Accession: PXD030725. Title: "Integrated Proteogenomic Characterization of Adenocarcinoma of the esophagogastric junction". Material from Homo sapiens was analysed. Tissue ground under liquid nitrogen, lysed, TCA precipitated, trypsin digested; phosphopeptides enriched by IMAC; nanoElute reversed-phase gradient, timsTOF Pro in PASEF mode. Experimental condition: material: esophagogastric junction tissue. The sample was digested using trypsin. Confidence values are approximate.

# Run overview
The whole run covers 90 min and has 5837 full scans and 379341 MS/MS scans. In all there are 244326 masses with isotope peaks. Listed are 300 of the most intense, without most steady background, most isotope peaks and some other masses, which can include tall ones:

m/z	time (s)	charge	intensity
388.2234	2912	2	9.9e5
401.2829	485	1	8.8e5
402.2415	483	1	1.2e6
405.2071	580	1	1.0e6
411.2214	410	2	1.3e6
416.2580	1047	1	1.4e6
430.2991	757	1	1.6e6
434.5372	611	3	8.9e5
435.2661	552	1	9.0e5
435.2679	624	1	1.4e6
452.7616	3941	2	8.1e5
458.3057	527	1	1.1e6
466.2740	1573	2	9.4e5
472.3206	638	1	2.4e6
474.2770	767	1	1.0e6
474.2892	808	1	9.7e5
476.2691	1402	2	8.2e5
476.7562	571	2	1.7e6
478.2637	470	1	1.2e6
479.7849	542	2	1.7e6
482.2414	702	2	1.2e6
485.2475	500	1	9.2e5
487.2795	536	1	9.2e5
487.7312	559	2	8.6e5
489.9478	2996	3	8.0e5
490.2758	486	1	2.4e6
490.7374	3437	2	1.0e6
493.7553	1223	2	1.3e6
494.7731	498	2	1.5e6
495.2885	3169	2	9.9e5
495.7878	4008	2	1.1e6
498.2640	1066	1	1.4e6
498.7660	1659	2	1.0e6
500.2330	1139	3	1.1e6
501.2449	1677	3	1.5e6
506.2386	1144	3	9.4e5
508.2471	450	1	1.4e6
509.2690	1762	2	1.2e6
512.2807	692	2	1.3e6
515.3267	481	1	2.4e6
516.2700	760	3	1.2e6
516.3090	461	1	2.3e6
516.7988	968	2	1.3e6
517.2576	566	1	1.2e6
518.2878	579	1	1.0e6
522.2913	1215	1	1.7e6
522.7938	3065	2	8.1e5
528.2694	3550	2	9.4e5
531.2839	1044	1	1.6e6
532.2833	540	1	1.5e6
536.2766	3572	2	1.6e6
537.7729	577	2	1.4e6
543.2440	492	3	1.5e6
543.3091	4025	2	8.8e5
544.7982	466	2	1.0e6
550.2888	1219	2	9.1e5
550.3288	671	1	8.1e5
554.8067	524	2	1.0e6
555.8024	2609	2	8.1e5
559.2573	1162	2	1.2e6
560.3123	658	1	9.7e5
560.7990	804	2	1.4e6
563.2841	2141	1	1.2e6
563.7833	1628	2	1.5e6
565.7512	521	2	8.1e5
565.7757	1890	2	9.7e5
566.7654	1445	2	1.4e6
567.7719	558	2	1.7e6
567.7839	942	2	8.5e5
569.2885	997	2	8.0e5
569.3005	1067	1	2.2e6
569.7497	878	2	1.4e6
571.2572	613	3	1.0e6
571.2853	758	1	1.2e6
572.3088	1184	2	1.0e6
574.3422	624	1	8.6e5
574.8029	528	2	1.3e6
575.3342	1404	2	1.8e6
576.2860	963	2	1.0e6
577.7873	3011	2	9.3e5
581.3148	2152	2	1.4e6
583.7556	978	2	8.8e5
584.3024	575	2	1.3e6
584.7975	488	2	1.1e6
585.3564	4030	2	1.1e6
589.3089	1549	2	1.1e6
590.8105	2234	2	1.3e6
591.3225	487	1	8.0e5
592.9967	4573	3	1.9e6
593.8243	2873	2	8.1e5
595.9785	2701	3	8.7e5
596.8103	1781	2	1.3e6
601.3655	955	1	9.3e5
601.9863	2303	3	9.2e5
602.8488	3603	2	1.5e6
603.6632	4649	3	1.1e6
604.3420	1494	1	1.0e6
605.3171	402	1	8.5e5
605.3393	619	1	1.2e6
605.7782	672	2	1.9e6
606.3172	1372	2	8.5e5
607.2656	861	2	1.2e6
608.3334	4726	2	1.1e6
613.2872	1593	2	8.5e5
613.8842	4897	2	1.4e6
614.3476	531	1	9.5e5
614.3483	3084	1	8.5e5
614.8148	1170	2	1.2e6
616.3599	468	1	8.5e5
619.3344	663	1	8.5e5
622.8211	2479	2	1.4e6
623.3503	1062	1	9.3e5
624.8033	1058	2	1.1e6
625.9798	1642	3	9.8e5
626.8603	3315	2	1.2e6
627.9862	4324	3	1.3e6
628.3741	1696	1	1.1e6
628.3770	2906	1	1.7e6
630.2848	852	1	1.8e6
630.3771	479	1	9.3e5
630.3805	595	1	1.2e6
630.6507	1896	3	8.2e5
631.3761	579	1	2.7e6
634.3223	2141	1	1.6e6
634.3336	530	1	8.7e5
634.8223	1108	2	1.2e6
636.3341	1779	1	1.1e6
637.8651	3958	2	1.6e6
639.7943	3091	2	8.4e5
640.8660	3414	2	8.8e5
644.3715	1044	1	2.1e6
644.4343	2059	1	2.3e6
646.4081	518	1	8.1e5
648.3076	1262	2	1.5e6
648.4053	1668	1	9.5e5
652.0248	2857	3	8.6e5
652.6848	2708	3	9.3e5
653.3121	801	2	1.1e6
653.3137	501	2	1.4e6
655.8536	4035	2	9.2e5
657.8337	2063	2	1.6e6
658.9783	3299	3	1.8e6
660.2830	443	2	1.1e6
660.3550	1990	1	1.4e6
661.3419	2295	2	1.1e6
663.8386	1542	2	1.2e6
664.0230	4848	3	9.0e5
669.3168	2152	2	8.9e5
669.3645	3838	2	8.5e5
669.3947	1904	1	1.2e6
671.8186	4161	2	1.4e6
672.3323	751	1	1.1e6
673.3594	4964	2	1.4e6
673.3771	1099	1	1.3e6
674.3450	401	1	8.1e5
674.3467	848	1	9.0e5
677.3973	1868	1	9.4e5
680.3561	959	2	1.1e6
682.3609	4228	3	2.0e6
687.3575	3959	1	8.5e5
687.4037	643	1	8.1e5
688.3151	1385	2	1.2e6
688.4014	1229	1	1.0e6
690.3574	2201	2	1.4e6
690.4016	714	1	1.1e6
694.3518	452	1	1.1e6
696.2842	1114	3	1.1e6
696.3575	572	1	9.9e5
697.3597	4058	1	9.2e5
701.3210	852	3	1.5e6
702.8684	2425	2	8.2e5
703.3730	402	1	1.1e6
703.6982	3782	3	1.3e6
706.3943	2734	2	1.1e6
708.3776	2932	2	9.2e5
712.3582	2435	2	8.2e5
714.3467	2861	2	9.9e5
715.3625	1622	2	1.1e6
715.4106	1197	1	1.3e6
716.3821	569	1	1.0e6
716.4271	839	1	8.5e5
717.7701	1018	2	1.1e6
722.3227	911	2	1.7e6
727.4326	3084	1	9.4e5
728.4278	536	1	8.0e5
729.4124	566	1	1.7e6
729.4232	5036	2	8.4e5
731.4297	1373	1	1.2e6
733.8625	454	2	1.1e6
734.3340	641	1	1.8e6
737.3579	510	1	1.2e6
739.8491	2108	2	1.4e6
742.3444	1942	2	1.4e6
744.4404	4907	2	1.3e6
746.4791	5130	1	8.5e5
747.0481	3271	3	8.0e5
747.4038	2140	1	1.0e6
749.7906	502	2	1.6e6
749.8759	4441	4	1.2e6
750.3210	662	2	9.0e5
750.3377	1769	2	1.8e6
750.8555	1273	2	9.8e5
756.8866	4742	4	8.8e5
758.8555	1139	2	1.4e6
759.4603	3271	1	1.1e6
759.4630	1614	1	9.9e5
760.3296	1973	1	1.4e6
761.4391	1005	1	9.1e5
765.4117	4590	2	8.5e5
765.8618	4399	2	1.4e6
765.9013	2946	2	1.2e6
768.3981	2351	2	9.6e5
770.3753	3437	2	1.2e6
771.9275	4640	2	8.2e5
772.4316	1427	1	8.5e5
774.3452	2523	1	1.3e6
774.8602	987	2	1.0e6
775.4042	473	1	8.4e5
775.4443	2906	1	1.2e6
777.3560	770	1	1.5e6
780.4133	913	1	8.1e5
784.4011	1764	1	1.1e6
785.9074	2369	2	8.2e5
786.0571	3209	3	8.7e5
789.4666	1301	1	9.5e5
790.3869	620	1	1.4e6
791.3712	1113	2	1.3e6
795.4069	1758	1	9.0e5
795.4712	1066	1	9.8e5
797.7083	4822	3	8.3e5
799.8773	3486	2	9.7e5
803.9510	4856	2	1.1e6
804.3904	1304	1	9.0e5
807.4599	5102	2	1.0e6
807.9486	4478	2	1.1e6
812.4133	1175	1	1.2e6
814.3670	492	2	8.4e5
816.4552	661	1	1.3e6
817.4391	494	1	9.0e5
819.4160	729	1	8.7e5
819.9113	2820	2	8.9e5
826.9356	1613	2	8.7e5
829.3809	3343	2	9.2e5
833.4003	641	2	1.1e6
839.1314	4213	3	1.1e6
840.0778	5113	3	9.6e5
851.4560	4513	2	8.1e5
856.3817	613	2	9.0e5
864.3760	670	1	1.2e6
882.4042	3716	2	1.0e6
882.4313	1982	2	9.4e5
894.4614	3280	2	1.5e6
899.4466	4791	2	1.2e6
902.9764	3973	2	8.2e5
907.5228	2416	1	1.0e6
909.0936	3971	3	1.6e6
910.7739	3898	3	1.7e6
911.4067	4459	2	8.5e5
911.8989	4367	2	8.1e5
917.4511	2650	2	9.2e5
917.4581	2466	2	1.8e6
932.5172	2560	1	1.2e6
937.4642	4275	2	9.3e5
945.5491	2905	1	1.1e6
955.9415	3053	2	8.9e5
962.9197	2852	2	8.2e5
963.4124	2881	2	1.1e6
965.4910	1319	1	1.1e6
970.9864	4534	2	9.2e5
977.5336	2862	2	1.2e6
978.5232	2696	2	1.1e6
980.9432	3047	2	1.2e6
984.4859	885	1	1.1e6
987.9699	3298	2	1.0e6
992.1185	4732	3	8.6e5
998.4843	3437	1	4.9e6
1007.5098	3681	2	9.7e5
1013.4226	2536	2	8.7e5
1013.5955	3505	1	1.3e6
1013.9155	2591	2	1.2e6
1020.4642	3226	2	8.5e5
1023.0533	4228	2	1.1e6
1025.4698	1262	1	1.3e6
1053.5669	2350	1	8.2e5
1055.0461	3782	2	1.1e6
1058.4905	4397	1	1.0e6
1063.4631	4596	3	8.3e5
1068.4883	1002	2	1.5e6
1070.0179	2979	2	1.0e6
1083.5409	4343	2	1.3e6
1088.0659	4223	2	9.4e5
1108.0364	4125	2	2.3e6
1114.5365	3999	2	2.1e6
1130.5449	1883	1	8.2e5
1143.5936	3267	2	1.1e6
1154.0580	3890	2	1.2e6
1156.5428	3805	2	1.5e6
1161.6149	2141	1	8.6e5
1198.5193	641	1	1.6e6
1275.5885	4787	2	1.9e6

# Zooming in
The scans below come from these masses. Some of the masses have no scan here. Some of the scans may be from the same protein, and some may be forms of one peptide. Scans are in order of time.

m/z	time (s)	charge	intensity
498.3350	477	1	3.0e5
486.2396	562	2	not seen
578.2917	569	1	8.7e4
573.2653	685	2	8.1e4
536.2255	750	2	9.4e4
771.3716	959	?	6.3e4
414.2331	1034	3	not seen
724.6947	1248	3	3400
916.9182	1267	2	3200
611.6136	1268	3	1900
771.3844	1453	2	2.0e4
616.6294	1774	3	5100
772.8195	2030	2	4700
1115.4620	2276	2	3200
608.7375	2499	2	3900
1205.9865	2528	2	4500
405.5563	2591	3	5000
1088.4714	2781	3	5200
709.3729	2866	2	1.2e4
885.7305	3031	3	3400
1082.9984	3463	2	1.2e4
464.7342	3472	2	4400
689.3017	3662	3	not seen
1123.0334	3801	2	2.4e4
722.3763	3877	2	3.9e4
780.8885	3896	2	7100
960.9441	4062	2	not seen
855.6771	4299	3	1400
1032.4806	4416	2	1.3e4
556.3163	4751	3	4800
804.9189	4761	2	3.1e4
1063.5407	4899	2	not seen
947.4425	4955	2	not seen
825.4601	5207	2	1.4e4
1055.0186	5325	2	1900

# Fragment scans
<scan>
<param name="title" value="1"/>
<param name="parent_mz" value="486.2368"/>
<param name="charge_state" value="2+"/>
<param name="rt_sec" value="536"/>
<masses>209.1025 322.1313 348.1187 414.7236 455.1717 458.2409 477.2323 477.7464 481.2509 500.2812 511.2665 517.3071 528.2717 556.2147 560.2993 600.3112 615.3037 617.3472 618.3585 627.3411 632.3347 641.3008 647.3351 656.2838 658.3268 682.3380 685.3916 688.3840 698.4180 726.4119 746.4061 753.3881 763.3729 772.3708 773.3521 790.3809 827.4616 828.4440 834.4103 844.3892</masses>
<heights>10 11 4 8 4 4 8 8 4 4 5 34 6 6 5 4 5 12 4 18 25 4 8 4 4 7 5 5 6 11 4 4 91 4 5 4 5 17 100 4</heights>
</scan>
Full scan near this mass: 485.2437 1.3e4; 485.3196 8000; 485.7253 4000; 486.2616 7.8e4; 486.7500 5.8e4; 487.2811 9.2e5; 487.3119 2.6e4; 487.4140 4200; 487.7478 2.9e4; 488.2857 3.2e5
Proposed peptides:
1. HAMDTLQR - firm
Interpreted peaks:
209.10  b2
322.13  b3-H2O
348.12  int MDT
455.17  b4
477.23  precursor-H2O^2
500.28  y4-NH3
517.31  y4
556.21  b5
615.30  y5-NH3
632.33  y5
763.37  y6
834.41  y7

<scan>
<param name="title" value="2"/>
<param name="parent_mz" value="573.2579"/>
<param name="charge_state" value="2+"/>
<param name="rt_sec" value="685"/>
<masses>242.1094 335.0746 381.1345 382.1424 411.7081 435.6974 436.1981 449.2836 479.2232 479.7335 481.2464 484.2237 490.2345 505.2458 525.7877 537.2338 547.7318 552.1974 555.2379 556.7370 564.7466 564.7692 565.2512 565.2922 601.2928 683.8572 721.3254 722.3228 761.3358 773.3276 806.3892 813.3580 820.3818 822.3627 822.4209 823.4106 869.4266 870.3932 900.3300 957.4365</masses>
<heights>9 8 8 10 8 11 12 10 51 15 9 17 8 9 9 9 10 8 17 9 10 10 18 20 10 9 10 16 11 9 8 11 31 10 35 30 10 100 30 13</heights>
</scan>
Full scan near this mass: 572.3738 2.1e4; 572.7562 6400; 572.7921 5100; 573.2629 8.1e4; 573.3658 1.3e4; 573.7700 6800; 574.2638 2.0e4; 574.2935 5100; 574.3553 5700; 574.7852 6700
Proposed peptides:
1. GMHVC[+57.0215]EDAVK - good
Interpreted peaks:
479.22  y8^2
564.75  precursor-NH3^2
820.38  y7
900.33  b8
957.44  y8

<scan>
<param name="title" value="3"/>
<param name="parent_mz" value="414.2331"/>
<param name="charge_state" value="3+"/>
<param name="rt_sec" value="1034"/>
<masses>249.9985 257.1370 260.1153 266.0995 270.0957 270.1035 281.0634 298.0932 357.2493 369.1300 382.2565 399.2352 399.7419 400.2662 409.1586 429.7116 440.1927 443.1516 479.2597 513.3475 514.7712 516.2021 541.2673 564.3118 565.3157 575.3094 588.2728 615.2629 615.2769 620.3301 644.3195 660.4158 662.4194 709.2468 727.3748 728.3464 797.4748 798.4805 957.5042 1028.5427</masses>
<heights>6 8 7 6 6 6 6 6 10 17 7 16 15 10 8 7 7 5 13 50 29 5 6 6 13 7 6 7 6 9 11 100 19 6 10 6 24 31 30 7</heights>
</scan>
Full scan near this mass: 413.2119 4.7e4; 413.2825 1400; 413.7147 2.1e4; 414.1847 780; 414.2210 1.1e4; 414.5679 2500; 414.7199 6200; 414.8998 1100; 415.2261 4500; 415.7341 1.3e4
Proposed peptides:
1. IVAC[+57.0215]HFIKPR - firm
Interpreted peaks:
298.09  int C[+57.0215]H
369.13  int AC[+57.0215]H
382.26  y3-H2O
399.24  y6^2
400.27  y3
479.26  y7^2
513.35  y4
514.77  y8^2
516.20  int AC[+57.0215]HF
564.31  y9^2
660.42  y5
728.35  b6
797.47  y6
957.50  y7
1028.54  y8

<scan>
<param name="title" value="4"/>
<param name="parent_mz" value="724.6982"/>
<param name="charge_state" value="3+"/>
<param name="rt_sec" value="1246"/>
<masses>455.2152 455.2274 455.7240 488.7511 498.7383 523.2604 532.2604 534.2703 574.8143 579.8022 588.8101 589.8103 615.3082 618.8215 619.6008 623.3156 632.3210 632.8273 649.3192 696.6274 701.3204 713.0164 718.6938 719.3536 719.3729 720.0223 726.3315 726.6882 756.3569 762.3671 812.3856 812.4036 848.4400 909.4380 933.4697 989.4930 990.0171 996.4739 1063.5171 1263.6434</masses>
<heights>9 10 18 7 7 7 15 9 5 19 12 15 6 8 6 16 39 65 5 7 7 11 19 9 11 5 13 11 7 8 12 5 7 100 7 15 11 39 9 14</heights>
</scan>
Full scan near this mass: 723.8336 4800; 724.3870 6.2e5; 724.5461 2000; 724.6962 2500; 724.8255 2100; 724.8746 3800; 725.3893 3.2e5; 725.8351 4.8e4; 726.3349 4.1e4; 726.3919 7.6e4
Proposed peptides:
1. GHLSRPEAQSLSPYTTSANR - good
Interpreted peaks:
455.23  y8^2
488.75  b9^2
498.74  y9^2
523.26  b10-H2O^2
532.26  b10^2
534.27  b5-NH3
579.80  b11-H2O^2
588.81  b11^2
623.32  b12-H2O^2
632.32  b12^2
649.32  y6
718.69  precursor-H2O^3
812.39  y7
848.44  b8
909.44  y8
933.47  b18-H2O^2
989.49  y18^2
996.47  y9
1063.52  b10
1263.64  b12

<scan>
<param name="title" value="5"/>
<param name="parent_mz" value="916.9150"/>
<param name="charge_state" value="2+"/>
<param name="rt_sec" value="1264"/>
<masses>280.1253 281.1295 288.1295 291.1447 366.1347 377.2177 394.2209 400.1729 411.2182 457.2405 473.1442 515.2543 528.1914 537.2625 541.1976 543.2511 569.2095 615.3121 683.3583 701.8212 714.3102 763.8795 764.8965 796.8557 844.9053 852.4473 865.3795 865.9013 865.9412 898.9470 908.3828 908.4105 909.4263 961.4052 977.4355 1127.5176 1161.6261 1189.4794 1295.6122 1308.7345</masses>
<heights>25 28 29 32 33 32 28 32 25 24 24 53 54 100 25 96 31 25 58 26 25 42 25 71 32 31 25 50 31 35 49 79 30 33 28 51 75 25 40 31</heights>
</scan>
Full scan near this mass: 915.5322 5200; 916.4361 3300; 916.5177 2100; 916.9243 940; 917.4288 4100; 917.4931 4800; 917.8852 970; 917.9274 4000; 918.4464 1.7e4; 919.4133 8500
Proposed peptides:
1. ELYHYSDSTVTSTSSR - good
Interpreted peaks:
537.26  y5
543.25  b4
714.31  y13^2
908.38  b7
908.41  precursor-NH3^2
1127.52  y11

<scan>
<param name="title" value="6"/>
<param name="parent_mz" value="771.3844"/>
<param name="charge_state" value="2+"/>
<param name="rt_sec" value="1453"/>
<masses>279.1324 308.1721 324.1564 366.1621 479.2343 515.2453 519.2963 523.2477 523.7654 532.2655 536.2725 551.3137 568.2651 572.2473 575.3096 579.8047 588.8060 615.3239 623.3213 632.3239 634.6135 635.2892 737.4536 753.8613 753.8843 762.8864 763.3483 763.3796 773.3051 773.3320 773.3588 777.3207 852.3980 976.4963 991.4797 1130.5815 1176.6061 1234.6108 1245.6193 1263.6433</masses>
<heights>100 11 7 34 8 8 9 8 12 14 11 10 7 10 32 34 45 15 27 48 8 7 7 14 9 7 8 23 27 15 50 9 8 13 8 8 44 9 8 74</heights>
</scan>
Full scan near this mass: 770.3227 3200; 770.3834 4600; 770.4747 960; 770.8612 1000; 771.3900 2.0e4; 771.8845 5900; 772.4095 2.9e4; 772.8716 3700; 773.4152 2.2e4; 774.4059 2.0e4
Relative to scan 4, this peptide measures about 630.32 Da lighter. The peaks in common include that scan's b10^2, b11^2, b12 and b12^2. Shifted by that mass: that scan's y9 to 366.16 (y3 here).
Proposed peptides:
1. GHLSRPEAQSLSPY - good
Interpreted peaks:
279.13  y2
308.17  b3
366.16  y3
532.27  b10^2
551.31  b5
579.80  b11-H2O^2
588.81  b11^2
623.32  b12-H2O^2
632.32  b12^2
762.89  precursor-NH3^2
976.50  b9
991.48  y9
1176.61  b11
1234.61  y11
1245.62  b12-H2O
1263.64  b12

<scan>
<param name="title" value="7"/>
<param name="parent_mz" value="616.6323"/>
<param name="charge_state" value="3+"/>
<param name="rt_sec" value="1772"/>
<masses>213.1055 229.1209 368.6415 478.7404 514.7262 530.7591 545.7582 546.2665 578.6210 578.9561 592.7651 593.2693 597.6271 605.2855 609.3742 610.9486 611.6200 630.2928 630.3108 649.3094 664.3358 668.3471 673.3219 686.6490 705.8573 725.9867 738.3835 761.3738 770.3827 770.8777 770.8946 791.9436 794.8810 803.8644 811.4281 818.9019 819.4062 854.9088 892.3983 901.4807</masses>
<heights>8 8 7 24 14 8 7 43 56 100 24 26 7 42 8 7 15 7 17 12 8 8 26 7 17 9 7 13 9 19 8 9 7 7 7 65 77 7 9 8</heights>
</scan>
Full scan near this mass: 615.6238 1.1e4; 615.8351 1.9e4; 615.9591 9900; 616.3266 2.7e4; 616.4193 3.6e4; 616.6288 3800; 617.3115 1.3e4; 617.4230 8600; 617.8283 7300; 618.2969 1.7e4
Proposed peptides:
1. NPPELIGVHC[+57.0215]THGFNR - good
Interpreted peaks:
514.73  y8^2
546.27  y14^3
578.62  y15^3
578.96  y15^3 iso1
592.77  y10^2
593.27  y10^2 iso1
630.31  y5
649.31  y11^2
705.86  y12^2
761.37  y13-H2O^2
770.38  y13^2
818.90  y14^2
819.41  y14^2 iso1

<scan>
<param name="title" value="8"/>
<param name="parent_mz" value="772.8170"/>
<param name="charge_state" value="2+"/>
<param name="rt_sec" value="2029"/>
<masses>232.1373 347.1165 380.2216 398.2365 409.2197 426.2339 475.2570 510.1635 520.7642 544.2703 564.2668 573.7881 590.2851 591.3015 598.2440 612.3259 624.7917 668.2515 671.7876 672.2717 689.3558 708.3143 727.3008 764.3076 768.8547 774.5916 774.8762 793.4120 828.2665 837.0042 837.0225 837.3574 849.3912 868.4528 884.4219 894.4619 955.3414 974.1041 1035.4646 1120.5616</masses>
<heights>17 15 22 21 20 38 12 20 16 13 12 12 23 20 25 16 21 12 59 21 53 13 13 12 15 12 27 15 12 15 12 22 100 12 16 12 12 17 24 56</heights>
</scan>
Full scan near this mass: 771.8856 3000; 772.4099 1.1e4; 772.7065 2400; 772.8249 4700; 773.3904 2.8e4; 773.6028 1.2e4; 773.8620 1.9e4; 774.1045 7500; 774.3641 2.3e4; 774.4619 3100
Proposed peptides:
1. SDFC[+57.0215]WC[+57.0215]VDKDGR - firm
Interpreted peaks:
232.14  y2
347.12  int C[+57.0215]W
475.26  y4
510.16  b4
590.29  y5
598.24  y9^2
671.79  y10^2
689.36  y6
764.31  precursor-NH3^2
849.39  y7
955.34  b7
1035.46  y8

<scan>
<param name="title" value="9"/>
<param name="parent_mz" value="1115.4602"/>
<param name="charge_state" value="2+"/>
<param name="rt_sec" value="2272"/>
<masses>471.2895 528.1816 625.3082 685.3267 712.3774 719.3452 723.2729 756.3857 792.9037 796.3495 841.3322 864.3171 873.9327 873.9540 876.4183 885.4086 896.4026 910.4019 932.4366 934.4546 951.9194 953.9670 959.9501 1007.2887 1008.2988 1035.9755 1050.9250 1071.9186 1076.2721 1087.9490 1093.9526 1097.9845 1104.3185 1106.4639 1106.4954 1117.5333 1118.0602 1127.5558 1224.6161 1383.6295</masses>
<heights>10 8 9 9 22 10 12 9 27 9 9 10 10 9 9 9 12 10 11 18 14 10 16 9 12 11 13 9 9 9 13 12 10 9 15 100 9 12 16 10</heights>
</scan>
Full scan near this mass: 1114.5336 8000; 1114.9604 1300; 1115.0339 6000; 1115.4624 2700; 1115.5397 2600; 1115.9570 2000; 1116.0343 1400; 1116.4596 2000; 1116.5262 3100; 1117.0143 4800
Proposed peptides:
1. TFDC[+57.0215]C[+57.0215]YC[+57.0215]PPPPC[+57.0215]QEAISK - tentative
Interpreted peaks:
932.44  y8
1007.29  b7
1106.46  precursor-H2O^2
1383.63  y12

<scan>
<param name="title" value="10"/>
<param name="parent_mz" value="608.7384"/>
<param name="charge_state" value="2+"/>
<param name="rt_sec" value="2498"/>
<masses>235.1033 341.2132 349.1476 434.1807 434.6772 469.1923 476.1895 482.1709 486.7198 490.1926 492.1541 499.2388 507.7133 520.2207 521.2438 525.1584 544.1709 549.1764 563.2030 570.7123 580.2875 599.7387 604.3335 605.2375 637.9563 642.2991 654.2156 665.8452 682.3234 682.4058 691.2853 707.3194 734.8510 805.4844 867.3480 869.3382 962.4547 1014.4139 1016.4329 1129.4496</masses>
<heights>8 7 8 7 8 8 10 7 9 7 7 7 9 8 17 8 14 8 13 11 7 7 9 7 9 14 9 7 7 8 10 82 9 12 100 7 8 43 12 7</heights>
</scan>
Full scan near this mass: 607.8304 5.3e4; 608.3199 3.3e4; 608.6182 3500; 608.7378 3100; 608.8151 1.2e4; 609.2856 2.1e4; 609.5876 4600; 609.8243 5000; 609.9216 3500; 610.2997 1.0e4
Relative to scan 8, the neutral mass is about 328.16 Da lighter. Moved by the same mass, divided by the ion's charge: that scan's y7 to 521.24 (y4 here), y8 to 707.32 (y5 here), y10^2 to 507.71 (y7^2 here).
Proposed peptides:
1. SDFC[+57.0215]WC[+57.0215]VDK - firm
Interpreted peaks:
434.18  y6^2
492.15  b4-H2O
507.71  y7^2
521.24  y4
599.74  precursor-H2O^2
654.22  int FC[+57.0215]WC[+57.0215]
707.32  y5
867.35  y6
1014.41  y7
1129.45  y8

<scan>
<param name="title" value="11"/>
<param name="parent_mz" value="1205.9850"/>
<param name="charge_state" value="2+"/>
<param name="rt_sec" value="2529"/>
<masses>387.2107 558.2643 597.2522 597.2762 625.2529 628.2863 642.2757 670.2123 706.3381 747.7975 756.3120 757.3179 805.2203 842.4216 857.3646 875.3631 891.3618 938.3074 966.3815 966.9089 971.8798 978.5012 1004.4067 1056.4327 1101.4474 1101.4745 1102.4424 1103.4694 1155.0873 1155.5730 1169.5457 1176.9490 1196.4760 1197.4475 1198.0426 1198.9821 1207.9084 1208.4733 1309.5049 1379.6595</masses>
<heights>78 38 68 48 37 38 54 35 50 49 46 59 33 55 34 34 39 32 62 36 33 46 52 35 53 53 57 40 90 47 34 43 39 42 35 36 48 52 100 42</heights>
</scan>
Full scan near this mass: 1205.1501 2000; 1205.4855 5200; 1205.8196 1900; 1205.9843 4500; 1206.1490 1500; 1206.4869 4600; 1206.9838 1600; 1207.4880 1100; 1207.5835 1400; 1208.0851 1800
Proposed peptides: no reliable match

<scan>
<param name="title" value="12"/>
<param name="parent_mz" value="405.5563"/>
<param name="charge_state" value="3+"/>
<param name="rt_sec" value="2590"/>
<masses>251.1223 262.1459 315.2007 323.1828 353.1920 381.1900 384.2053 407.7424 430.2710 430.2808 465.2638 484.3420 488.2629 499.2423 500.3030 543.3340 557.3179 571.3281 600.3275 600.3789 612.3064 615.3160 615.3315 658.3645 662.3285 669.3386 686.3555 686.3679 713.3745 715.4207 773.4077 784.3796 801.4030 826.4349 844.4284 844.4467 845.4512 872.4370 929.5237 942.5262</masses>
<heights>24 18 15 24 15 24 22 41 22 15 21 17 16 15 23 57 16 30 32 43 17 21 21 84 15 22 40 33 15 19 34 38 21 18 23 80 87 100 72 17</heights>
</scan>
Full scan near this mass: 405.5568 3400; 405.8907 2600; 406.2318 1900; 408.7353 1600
Proposed peptides:
1. VWDVRPFAPK - tentative
Interpreted peaks:
315.20  y3
407.74  y7^2
465.26  y8^2
715.42  y6
929.52  y8

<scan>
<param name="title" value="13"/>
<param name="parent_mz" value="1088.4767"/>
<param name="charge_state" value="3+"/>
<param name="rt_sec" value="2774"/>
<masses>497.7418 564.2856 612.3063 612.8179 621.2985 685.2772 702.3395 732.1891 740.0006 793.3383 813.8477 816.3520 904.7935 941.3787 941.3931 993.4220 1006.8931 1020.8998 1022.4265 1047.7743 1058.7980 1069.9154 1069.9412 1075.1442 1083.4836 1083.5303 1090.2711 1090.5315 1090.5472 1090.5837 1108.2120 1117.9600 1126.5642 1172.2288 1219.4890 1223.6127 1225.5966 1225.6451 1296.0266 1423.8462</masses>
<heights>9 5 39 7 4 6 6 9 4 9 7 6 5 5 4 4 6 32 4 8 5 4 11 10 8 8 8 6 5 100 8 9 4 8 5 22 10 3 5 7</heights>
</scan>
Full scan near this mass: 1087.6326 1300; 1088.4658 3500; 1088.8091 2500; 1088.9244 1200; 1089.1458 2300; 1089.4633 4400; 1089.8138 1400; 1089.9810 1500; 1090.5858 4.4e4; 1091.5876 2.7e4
Proposed peptides:
1. TLTHEHLAMTFDC[+57.0215]C[+57.0215]YC[+57.0215]PPPPC[+57.0215]QEAISK - tentative
Interpreted peaks:
564.29  b5-H2O
612.31  y11^2
1020.90  b16^2
1117.96  b18^2
1126.56  y10
1223.61  y11

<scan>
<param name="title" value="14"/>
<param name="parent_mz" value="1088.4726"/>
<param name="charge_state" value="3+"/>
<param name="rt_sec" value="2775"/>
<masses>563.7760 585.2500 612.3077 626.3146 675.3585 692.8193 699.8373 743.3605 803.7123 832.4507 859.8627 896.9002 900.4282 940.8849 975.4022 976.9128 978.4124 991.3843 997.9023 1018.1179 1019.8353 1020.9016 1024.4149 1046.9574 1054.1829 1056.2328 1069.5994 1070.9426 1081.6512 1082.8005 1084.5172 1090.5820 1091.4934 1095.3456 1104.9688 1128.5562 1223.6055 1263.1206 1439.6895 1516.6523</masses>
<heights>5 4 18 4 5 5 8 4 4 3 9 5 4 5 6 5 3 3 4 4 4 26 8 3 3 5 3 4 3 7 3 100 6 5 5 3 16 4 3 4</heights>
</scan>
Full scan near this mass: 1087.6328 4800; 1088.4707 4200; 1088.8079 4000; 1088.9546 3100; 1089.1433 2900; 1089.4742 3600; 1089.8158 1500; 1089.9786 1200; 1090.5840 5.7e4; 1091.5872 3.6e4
Proposed peptides:
1. TLTHEHLAMTFDC[+57.0215]C[+57.0215]YC[+57.0215]PPPPC[+57.0215]QEAISK - tentative
Interpreted peaks:
563.78  y10^2
612.31  y11^2
675.36  y6
940.88  b15^2
991.38  y16^2
1020.90  b16^2
1082.80  precursor-NH3^3
1223.61  y11
1516.65  y25-NH3^2

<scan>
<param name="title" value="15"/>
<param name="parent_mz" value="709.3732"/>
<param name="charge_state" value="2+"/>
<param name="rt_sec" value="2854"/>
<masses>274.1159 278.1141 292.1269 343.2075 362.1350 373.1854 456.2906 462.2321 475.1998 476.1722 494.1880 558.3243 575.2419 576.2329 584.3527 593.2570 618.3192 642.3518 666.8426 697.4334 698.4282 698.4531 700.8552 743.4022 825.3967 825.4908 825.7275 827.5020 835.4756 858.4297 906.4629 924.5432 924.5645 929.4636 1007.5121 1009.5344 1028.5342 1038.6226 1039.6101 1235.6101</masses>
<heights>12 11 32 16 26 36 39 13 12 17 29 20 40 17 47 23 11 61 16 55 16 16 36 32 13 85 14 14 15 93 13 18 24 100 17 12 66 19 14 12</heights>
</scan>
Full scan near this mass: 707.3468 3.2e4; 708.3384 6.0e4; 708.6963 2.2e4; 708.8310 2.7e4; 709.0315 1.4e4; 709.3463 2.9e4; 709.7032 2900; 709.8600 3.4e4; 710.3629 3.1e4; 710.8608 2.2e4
Proposed peptides:
1. ESYNVQLQLPAR - firm
Interpreted peaks:
278.11  int YN
343.21  y3
362.14  b3-H2O
456.29  y4
476.17  b4-H2O
494.19  b4
575.24  b5-H2O
576.23  b5-NH3
584.35  y5
593.26  b5
697.43  y6
700.86  precursor-NH3^2
825.49  y7
924.56  y8
1038.62  y9
Probable second peptide in the scan: GFSVVADTPELQR (2+), giving b3 292.13, y6 743.40, y7 858.43, y8 929.46, y9 1028.53

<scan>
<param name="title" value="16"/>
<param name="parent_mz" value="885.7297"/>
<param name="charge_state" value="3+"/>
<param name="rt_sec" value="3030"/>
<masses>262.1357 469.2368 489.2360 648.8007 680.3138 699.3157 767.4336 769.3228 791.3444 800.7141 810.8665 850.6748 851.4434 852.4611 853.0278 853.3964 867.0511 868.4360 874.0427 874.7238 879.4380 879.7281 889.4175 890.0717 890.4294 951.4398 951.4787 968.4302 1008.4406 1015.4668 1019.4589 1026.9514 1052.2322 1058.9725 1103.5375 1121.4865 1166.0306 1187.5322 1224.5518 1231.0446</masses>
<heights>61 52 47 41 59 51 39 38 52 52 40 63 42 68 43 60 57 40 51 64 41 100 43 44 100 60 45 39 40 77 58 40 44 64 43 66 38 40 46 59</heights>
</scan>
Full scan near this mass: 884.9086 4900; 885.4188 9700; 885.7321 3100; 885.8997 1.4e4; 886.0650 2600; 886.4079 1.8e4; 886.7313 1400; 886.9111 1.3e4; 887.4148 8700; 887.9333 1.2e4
Proposed peptides:
1. GHSGAVMELHYNTDGSMLFSASTDK - good
Interpreted peaks:
262.14  y2
648.80  b12^2
680.31  y13^2
699.32  b13^2
769.32  b8
868.44  y8
879.73  precursor-H2O^3
1008.44  y18^2
1015.47  b19-H2O^2
1019.46  b10
1058.97  b20-H2O^2
1187.53  y22^2
1231.04  y23^2

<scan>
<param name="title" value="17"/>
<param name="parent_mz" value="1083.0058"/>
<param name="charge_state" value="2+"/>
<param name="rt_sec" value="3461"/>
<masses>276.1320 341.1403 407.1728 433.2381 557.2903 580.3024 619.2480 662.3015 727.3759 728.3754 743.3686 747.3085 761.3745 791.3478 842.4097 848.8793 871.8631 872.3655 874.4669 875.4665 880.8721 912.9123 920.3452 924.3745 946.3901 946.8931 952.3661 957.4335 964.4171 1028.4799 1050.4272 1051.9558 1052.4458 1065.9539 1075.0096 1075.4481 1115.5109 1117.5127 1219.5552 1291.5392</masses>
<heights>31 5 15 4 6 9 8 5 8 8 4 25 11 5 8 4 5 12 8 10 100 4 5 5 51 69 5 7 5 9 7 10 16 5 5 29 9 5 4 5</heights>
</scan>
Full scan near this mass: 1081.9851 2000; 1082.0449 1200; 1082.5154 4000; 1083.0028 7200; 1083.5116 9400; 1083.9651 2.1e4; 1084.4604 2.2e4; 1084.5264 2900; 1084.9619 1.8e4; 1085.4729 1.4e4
Proposed peptides:
1. IIDTGGGFILEEEEEEEQK - good
Interpreted peaks:
557.29  b6
662.30  y5
743.37  b8-H2O
761.37  b8
791.35  y6
874.47  b9
1291.54  y10

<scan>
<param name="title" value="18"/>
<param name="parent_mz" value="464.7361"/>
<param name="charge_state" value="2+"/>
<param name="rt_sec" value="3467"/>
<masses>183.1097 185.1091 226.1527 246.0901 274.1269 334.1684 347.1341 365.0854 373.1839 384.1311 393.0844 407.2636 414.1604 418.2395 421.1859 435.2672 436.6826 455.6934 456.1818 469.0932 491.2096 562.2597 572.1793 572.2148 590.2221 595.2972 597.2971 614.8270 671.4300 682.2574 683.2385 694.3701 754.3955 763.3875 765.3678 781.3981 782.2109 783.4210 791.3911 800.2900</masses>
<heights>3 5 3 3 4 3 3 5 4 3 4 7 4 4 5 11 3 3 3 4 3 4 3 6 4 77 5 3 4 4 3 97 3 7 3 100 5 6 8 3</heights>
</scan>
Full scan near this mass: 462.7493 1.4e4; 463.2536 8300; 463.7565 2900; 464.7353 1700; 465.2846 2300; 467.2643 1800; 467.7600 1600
Proposed peptides:
1. FSVC[+57.0215]LFR - good
Interpreted peaks:
418.24  y3-NH3
435.27  y3
595.30  y4
694.37  y5
763.39  y6-H2O
781.40  y6

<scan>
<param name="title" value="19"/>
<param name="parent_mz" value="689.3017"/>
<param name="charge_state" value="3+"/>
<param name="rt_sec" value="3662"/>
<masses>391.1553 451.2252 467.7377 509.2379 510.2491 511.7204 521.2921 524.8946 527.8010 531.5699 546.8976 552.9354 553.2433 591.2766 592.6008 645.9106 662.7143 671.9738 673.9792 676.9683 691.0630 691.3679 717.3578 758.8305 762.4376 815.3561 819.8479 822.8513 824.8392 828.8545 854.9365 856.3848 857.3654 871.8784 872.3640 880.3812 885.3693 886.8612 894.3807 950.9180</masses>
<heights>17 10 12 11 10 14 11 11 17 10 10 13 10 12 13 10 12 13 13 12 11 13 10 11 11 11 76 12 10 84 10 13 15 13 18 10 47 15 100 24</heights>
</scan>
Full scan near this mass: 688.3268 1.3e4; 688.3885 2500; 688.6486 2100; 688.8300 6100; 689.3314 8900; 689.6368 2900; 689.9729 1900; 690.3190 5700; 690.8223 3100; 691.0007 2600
Proposed peptides:
1. GHSGAVMELHYNTDGSMLF - tentative
Interpreted peaks:
509.24  b6
510.25  b10^2
819.85  b16-H2O^2
828.85  b16^2
885.37  b17-H2O^2
894.38  b17^2
950.92  b18^2

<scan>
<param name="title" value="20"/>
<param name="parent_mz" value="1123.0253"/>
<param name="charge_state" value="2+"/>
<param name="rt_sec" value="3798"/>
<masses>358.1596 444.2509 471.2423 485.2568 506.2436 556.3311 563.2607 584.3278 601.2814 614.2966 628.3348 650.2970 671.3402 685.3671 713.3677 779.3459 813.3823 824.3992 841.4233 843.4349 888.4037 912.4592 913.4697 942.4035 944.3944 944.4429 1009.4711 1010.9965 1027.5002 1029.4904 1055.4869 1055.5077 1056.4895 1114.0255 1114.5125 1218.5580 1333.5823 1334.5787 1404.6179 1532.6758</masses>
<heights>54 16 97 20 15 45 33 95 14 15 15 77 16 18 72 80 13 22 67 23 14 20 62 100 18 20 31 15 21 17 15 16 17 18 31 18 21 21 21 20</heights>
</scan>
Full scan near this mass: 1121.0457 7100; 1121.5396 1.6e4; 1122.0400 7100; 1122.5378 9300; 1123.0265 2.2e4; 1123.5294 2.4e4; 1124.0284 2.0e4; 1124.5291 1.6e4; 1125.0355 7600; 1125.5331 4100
Proposed peptides:
1. VEEILEQADYLYESGETEK - firm
Interpreted peaks:
358.16  b3
471.24  b4
485.26  int EEIL
506.24  y4
556.33  a5
563.26  y5
584.33  b5
650.30  y6
713.37  b6
779.35  y7
824.40  b7-NH3
841.42  b7
912.46  b8
942.40  y8
944.44  y16^2
1009.47  b9-H2O
1027.50  b9
1055.49  y9
1056.49  y9 iso1
1114.03  precursor-H2O^2
1114.51  precursor-NH3^2
1218.56  y10
1333.58  y11
1334.58  y11 iso1
1404.62  y12
1532.68  y13

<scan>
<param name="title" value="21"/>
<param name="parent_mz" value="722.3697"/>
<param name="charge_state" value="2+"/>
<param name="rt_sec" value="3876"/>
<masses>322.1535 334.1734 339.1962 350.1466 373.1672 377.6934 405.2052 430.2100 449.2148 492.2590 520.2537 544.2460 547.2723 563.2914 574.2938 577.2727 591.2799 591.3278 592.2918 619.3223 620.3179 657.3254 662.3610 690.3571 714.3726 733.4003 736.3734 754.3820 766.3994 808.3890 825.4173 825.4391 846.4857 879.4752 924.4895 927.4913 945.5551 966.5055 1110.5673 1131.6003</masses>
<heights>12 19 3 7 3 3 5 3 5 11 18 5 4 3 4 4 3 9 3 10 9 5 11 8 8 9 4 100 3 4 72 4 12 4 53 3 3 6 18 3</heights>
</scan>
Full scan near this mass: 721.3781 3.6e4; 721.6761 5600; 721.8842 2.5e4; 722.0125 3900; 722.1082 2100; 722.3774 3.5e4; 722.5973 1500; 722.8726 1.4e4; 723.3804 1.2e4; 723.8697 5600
Proposed peptides: none found

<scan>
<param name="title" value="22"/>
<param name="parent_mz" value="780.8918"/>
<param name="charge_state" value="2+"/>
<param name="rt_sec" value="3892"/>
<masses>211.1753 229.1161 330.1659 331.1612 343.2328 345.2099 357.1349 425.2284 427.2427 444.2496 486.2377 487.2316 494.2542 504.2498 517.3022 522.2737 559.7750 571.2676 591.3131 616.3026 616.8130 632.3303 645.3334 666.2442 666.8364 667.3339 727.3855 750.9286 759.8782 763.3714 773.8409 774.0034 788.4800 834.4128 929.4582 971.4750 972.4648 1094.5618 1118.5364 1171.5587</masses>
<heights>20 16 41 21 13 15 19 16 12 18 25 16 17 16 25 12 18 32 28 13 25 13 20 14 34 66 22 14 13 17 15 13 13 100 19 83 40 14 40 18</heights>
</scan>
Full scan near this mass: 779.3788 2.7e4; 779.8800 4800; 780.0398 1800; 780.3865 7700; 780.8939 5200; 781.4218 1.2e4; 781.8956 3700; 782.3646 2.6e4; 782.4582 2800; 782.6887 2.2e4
Compared with scan 1, the neutral mass is about 589.31 Da heavier. Recurring here: that scan's y4, y5, y6 and y7.
Proposed peptides:
1. DITLFHAMDTLQR - firm
Interpreted peaks:
229.12  b2
330.17  b3
486.24  y8^2
517.30  y4
559.78  y9^2
632.33  y5
666.84  y11^2
727.39  b6
763.37  y6
834.41  y7
929.46  b8
971.48  y8
1118.54  y9

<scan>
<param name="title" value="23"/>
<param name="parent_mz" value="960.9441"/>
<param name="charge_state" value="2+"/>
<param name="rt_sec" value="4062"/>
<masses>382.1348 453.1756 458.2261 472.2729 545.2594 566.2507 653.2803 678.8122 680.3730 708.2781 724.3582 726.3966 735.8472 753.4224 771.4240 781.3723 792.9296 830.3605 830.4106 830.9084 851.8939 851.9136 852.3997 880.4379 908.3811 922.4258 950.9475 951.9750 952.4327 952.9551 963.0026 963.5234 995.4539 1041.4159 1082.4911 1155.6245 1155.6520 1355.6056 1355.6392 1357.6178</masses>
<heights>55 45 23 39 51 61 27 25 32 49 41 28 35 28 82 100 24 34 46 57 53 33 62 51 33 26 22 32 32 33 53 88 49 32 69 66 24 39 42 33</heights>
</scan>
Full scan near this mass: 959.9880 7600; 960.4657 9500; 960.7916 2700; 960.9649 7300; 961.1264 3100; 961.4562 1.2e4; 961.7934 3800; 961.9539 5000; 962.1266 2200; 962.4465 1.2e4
Proposed peptides:
1. W[+31.9898]YAIC[+57.0215]LSDVGDYEGIK - good
Interpreted peaks:
382.13  b2
453.18  b3
566.25  b4
708.28  b5-H2O
724.36  y6
781.37  y7
851.89  y15^2
852.40  y15^2 iso1
880.44  y8
908.38  b7-H2O
952.43  precursor-NH3^2
995.45  y9
1041.42  b8
1082.49  y10
1355.61  y12

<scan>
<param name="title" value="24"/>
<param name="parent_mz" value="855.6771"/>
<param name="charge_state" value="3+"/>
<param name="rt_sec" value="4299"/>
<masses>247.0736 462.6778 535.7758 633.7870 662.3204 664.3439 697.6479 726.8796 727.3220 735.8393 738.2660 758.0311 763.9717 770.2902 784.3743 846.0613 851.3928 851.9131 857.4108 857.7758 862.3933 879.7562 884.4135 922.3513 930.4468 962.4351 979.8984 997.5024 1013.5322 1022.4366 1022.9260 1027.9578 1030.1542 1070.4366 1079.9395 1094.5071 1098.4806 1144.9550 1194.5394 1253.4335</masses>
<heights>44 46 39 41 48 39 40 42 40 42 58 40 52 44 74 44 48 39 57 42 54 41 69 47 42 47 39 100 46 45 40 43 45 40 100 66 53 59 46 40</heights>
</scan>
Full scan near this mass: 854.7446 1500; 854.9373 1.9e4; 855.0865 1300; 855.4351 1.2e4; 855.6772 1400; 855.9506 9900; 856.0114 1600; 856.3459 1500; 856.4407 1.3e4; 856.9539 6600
Proposed peptides:
1. EFMDSYLMNHFDLPTC[+57.0215]DNC[+57.0215]R - tentative
Interpreted peaks:
922.35  y7
1070.44  y17-H2O^2
1144.96  y18^2

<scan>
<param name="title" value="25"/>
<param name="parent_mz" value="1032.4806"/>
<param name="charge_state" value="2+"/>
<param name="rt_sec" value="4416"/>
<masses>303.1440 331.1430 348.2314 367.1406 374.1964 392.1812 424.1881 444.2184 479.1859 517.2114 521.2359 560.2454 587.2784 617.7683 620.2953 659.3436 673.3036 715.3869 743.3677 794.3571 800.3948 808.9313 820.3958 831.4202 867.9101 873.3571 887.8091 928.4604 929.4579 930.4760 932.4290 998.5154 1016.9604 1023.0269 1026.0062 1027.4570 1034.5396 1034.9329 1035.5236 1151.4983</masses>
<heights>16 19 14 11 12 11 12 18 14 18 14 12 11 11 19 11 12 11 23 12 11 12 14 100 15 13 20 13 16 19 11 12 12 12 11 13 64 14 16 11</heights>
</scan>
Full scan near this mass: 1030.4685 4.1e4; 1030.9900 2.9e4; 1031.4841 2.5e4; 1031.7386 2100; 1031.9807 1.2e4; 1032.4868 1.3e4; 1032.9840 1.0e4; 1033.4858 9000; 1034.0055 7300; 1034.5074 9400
Proposed peptides:
1. C[+57.0215]GIIGEIGC[+57.0215]SWPLTESER - tentative
Interpreted peaks:
303.14  a3
331.14  b3
743.37  b7
800.39  b8
831.42  y7

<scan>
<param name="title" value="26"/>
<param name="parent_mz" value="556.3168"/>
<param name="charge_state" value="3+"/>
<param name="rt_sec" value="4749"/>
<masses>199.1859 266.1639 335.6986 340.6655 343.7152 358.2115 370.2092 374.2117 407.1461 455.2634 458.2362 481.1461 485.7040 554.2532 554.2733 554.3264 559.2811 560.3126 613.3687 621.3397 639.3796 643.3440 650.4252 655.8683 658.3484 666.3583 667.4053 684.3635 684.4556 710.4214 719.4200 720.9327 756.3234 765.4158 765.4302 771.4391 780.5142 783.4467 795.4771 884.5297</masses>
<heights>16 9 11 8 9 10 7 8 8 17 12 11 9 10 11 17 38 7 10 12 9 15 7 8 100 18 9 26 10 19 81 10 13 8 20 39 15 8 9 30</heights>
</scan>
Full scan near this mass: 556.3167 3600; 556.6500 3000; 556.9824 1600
Proposed peptides:
1. QTPPFLVLLVTSSHK - firm
Interpreted peaks:
358.21  int PFL
455.26  int PPFL
458.24  y4
554.25  b5-NH3
559.28  y5
613.37  y11-H2O^2
658.35  y6
666.36  b6-H2O
684.36  b6
710.42  y13-H2O^2
719.42  y13^2
765.43  b7-H2O
771.44  y7
783.45  b7
884.53  y8

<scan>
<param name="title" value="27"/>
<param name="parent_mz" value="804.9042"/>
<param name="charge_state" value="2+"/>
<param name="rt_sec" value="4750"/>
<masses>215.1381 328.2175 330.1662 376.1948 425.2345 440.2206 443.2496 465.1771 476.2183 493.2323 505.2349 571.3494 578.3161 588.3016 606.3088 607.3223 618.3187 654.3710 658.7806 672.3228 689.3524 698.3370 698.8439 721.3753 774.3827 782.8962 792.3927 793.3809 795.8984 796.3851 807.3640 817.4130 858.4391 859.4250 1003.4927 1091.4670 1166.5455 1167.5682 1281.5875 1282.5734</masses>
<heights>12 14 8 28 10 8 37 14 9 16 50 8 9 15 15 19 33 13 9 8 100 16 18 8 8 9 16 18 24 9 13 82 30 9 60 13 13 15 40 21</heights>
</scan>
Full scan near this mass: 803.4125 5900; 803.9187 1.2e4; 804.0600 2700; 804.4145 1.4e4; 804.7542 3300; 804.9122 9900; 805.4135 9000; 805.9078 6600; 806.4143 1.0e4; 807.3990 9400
Proposed peptides:
1. TLLDYWQALENSR - firm
Interpreted peaks:
215.14  b2
328.22  b3
376.19  y3
425.23  b4-H2O
443.25  b4
465.18  int DYW
505.23  y4
578.32  a5
588.30  b5-H2O
606.31  b5
618.32  y5
672.32  y6-NH3
689.35  y6
774.38  b6-H2O
792.39  b6
795.90  precursor-H2O^2
796.39  precursor-NH3^2
817.41  y7
1003.49  y8
1166.55  y9
1281.59  y10

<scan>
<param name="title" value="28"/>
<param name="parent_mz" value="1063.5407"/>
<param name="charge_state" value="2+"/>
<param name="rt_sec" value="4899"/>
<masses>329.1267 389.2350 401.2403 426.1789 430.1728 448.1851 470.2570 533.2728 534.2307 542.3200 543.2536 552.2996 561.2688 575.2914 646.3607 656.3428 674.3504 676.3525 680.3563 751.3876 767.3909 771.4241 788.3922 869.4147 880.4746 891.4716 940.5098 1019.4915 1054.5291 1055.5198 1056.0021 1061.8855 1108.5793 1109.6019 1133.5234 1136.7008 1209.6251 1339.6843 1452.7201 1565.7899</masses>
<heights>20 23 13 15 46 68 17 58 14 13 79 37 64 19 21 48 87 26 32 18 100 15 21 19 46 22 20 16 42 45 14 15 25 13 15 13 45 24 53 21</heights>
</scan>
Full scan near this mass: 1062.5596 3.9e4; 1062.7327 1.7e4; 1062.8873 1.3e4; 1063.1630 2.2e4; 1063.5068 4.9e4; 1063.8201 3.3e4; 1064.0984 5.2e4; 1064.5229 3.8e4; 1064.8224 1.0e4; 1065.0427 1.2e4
Proposed peptides:
1. C[+57.0215]SVTLLNETDILSQYLEK - firm
Interpreted peaks:
329.13  b3-H2O
389.24  y3
401.24  int SVTL
430.17  b4-H2O
448.19  b4
470.26  int LLNE
533.27  a5
543.25  b5-H2O
552.30  y4
561.27  b5
656.34  b6-H2O
674.35  b6
680.36  y5
767.39  y6
788.39  b7
880.47  y7
1054.53  precursor-H2O^2
1108.58  y9
1133.52  b10
1209.63  y10
1452.72  y12
1565.79  y13

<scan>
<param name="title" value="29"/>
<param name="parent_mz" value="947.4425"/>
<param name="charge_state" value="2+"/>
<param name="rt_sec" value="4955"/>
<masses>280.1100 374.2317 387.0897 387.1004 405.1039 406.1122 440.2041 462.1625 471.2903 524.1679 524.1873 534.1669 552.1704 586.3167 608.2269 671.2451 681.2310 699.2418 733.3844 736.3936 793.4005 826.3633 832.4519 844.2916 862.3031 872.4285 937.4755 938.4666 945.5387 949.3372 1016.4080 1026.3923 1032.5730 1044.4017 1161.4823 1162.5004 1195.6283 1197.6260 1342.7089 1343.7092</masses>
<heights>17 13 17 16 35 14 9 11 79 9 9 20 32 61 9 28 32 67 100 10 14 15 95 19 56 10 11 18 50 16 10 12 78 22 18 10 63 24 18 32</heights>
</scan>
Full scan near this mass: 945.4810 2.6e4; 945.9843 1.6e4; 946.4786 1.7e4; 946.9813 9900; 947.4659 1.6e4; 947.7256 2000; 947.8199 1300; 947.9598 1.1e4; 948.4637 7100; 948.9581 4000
Proposed peptides:
1. EDC[+57.0215]FFYSLVFDPVQK - firm
Interpreted peaks:
387.10  b3-H2O
405.10  b3
471.29  y4
534.17  b4-H2O
552.17  b4
586.32  y5
671.25  a5
681.23  b5-H2O
699.24  b5
733.38  y6
832.45  y7
844.29  b6-H2O
862.30  b6
945.54  y8
949.34  b7
1032.57  y9
1044.40  b8-H2O
1161.48  b9
1195.63  y10
1342.71  y11

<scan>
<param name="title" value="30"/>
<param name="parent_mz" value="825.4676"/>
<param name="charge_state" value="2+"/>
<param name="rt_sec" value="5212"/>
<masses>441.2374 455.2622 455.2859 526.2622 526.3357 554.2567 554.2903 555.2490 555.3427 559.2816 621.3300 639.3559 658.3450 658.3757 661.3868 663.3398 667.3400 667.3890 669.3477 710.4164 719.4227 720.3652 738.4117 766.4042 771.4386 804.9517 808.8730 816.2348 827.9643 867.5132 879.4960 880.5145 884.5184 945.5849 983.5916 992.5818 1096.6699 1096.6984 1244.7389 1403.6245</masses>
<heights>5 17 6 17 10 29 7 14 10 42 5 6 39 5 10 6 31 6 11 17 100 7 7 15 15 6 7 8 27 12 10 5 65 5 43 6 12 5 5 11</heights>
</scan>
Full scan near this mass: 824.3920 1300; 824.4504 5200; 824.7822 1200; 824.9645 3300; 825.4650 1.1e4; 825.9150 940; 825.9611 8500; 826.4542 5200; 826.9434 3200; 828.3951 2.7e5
Relative to scan 26, the neutral mass is about 17.01 Da lighter. The peaks in common include scan 26's y5, y6, y7, y8 and y13^2. Moved by the same mass: scan 26's b6 to 667.34.
Proposed peptides:
1. [-17.0265]-QTPPFLVLLVTSSHK - firm
Interpreted peaks:
455.26  int PPFL
526.26  a5
554.26  b5
559.28  y5
658.35  y6
667.34  b6
710.42  y13-H2O^2
719.42  y13^2
738.41  a7
766.40  b7
771.44  y7
879.50  b8
884.52  y8
983.59  y9
992.58  b9
1096.67  y10

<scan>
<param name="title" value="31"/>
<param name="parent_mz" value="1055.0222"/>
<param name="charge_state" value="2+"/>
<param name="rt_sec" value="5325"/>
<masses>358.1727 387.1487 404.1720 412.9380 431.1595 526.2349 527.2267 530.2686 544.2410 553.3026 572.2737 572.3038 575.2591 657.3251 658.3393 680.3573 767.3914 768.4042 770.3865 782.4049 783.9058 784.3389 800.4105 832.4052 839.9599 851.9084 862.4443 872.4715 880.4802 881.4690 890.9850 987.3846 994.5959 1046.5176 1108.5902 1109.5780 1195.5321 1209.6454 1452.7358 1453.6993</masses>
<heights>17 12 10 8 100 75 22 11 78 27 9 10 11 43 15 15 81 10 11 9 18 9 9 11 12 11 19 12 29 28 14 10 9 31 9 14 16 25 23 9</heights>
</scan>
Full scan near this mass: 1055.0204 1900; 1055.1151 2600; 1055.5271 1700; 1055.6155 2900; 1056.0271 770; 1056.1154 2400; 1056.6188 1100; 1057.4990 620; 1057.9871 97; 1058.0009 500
Proposed peptides:
1. C[+39.9949]SVTLLNETDILSQYLEK - speculative
Interpreted peaks:
431.16  b4
526.23  b5-H2O
544.24  b5
657.33  b6
680.36  y5
767.39  y6
839.96  y14^2
880.48  y7
881.47  y15-H2O^2
1046.52  precursor-NH3^2
1108.59  y9
1209.65  y10
1452.74  y12

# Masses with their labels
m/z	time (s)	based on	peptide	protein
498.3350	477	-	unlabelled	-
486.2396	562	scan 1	HAMDTLQR	MTA2
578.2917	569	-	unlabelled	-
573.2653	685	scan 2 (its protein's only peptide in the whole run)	GMHVC[+57.0215]EDAVK	NUMBL (rests on one peptide)
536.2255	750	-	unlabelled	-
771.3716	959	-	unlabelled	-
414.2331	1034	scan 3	IVAC[+57.0215]HFIKPR	B3GALT5
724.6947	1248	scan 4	GHLSRPEAQSLSPYTTSANR	MTA2
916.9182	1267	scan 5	ELYHYSDSTVTSTSSR	NID2
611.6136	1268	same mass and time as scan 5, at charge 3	ELYHYSDSTVTSTSSR	NID2
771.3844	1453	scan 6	GHLSRPEAQSLSPY	MTA2
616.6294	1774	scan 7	NPPELIGVHC[+57.0215]THGFNR	RNGTT
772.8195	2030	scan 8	SDFC[+57.0215]WC[+57.0215]VDKDGR	NID2
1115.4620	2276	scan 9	TFDC[+57.0215]C[+57.0215]YC[+57.0215]PPPPC[+57.0215]QEAISK (uncertain)	PTER, if the peptide is right
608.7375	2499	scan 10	SDFC[+57.0215]WC[+57.0215]VDK	NID2
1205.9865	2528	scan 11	unlabelled	-
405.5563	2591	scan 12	VWDVRPFAPK (uncertain)	SNRNP40, if the peptide is right
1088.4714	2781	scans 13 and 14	TLTHEHLAMTFDC[+57.0215]C[+57.0215]YC[+57.0215]PPPPC[+57.0215]QEAISK (uncertain)	PTER, if the peptide is right
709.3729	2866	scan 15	ESYNVQLQLPAR	NID2
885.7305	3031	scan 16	GHSGAVMELHYNTDGSMLFSASTDK	SNRNP40
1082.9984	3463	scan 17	IIDTGGGFILEEEEEEEQK	XPA
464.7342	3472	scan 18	FSVC[+57.0215]LFR	B3GALT5
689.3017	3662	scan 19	GHSGAVMELHYNTDGSMLF (only a guess)	SNRNP40, if the peptide is right
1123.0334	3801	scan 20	VEEILEQADYLYESGETEK	RMDN1
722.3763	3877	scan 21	unlabelled	-
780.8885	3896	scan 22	DITLFHAMDTLQR	MTA2
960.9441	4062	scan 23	W[+31.9898]YAIC[+57.0215]LSDVGDYEGIK	RMDN1
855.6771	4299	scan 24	EFMDSYLMNHFDLPTC[+57.0215]DNC[+57.0215]R (uncertain)	XPA, if the peptide is right
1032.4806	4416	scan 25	C[+57.0215]GIIGEIGC[+57.0215]SWPLTESER (uncertain)	PTER, if the peptide is right
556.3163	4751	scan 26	QTPPFLVLLVTSSHK	B3GALT5
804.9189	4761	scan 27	TLLDYWQALENSR	B3GALT5
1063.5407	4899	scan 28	C[+57.0215]SVTLLNETDILSQYLEK	MTA2
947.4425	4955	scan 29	EDC[+57.0215]FFYSLVFDPVQK	MTA2
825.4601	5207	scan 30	[-17.0265]-QTPPFLVLLVTSSHK	B3GALT5
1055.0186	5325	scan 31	C[+39.9949]SVTLLNETDILSQYLEK (only a guess)	MTA2, if the peptide is right

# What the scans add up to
- Scans 1, 4, 6, 22, 28 and 29: 6 peptides of Metastasis-associated protein MTA2 (MTA2, O94776). These scans cover residues 106-138, 228-240 and 424-443 of its 668 residues. Scan 31 may belong here too.
- Scans 3, 18, 26, 27 and 30: 4 peptides of Beta-1,3-galactosyltransferase 5 (B3GALT5, Q9Y2C3). These scans cover residues 54-68, 273-279 and 281-303 of its 310 residues.
- Scans 5, 8, 10 and 15: 4 peptides of Nidogen-2 (NID2, Q14112). These scans cover residues 213-224, 668-683 and 1058-1069 of its 1375 residues.
- Scans 20 and 23: 2 peptides of Regulator of microtubule dynamics protein 1 (RMDN1, Q96DB5). These scans cover residues 83-101 and 166-181 of its 314 residues.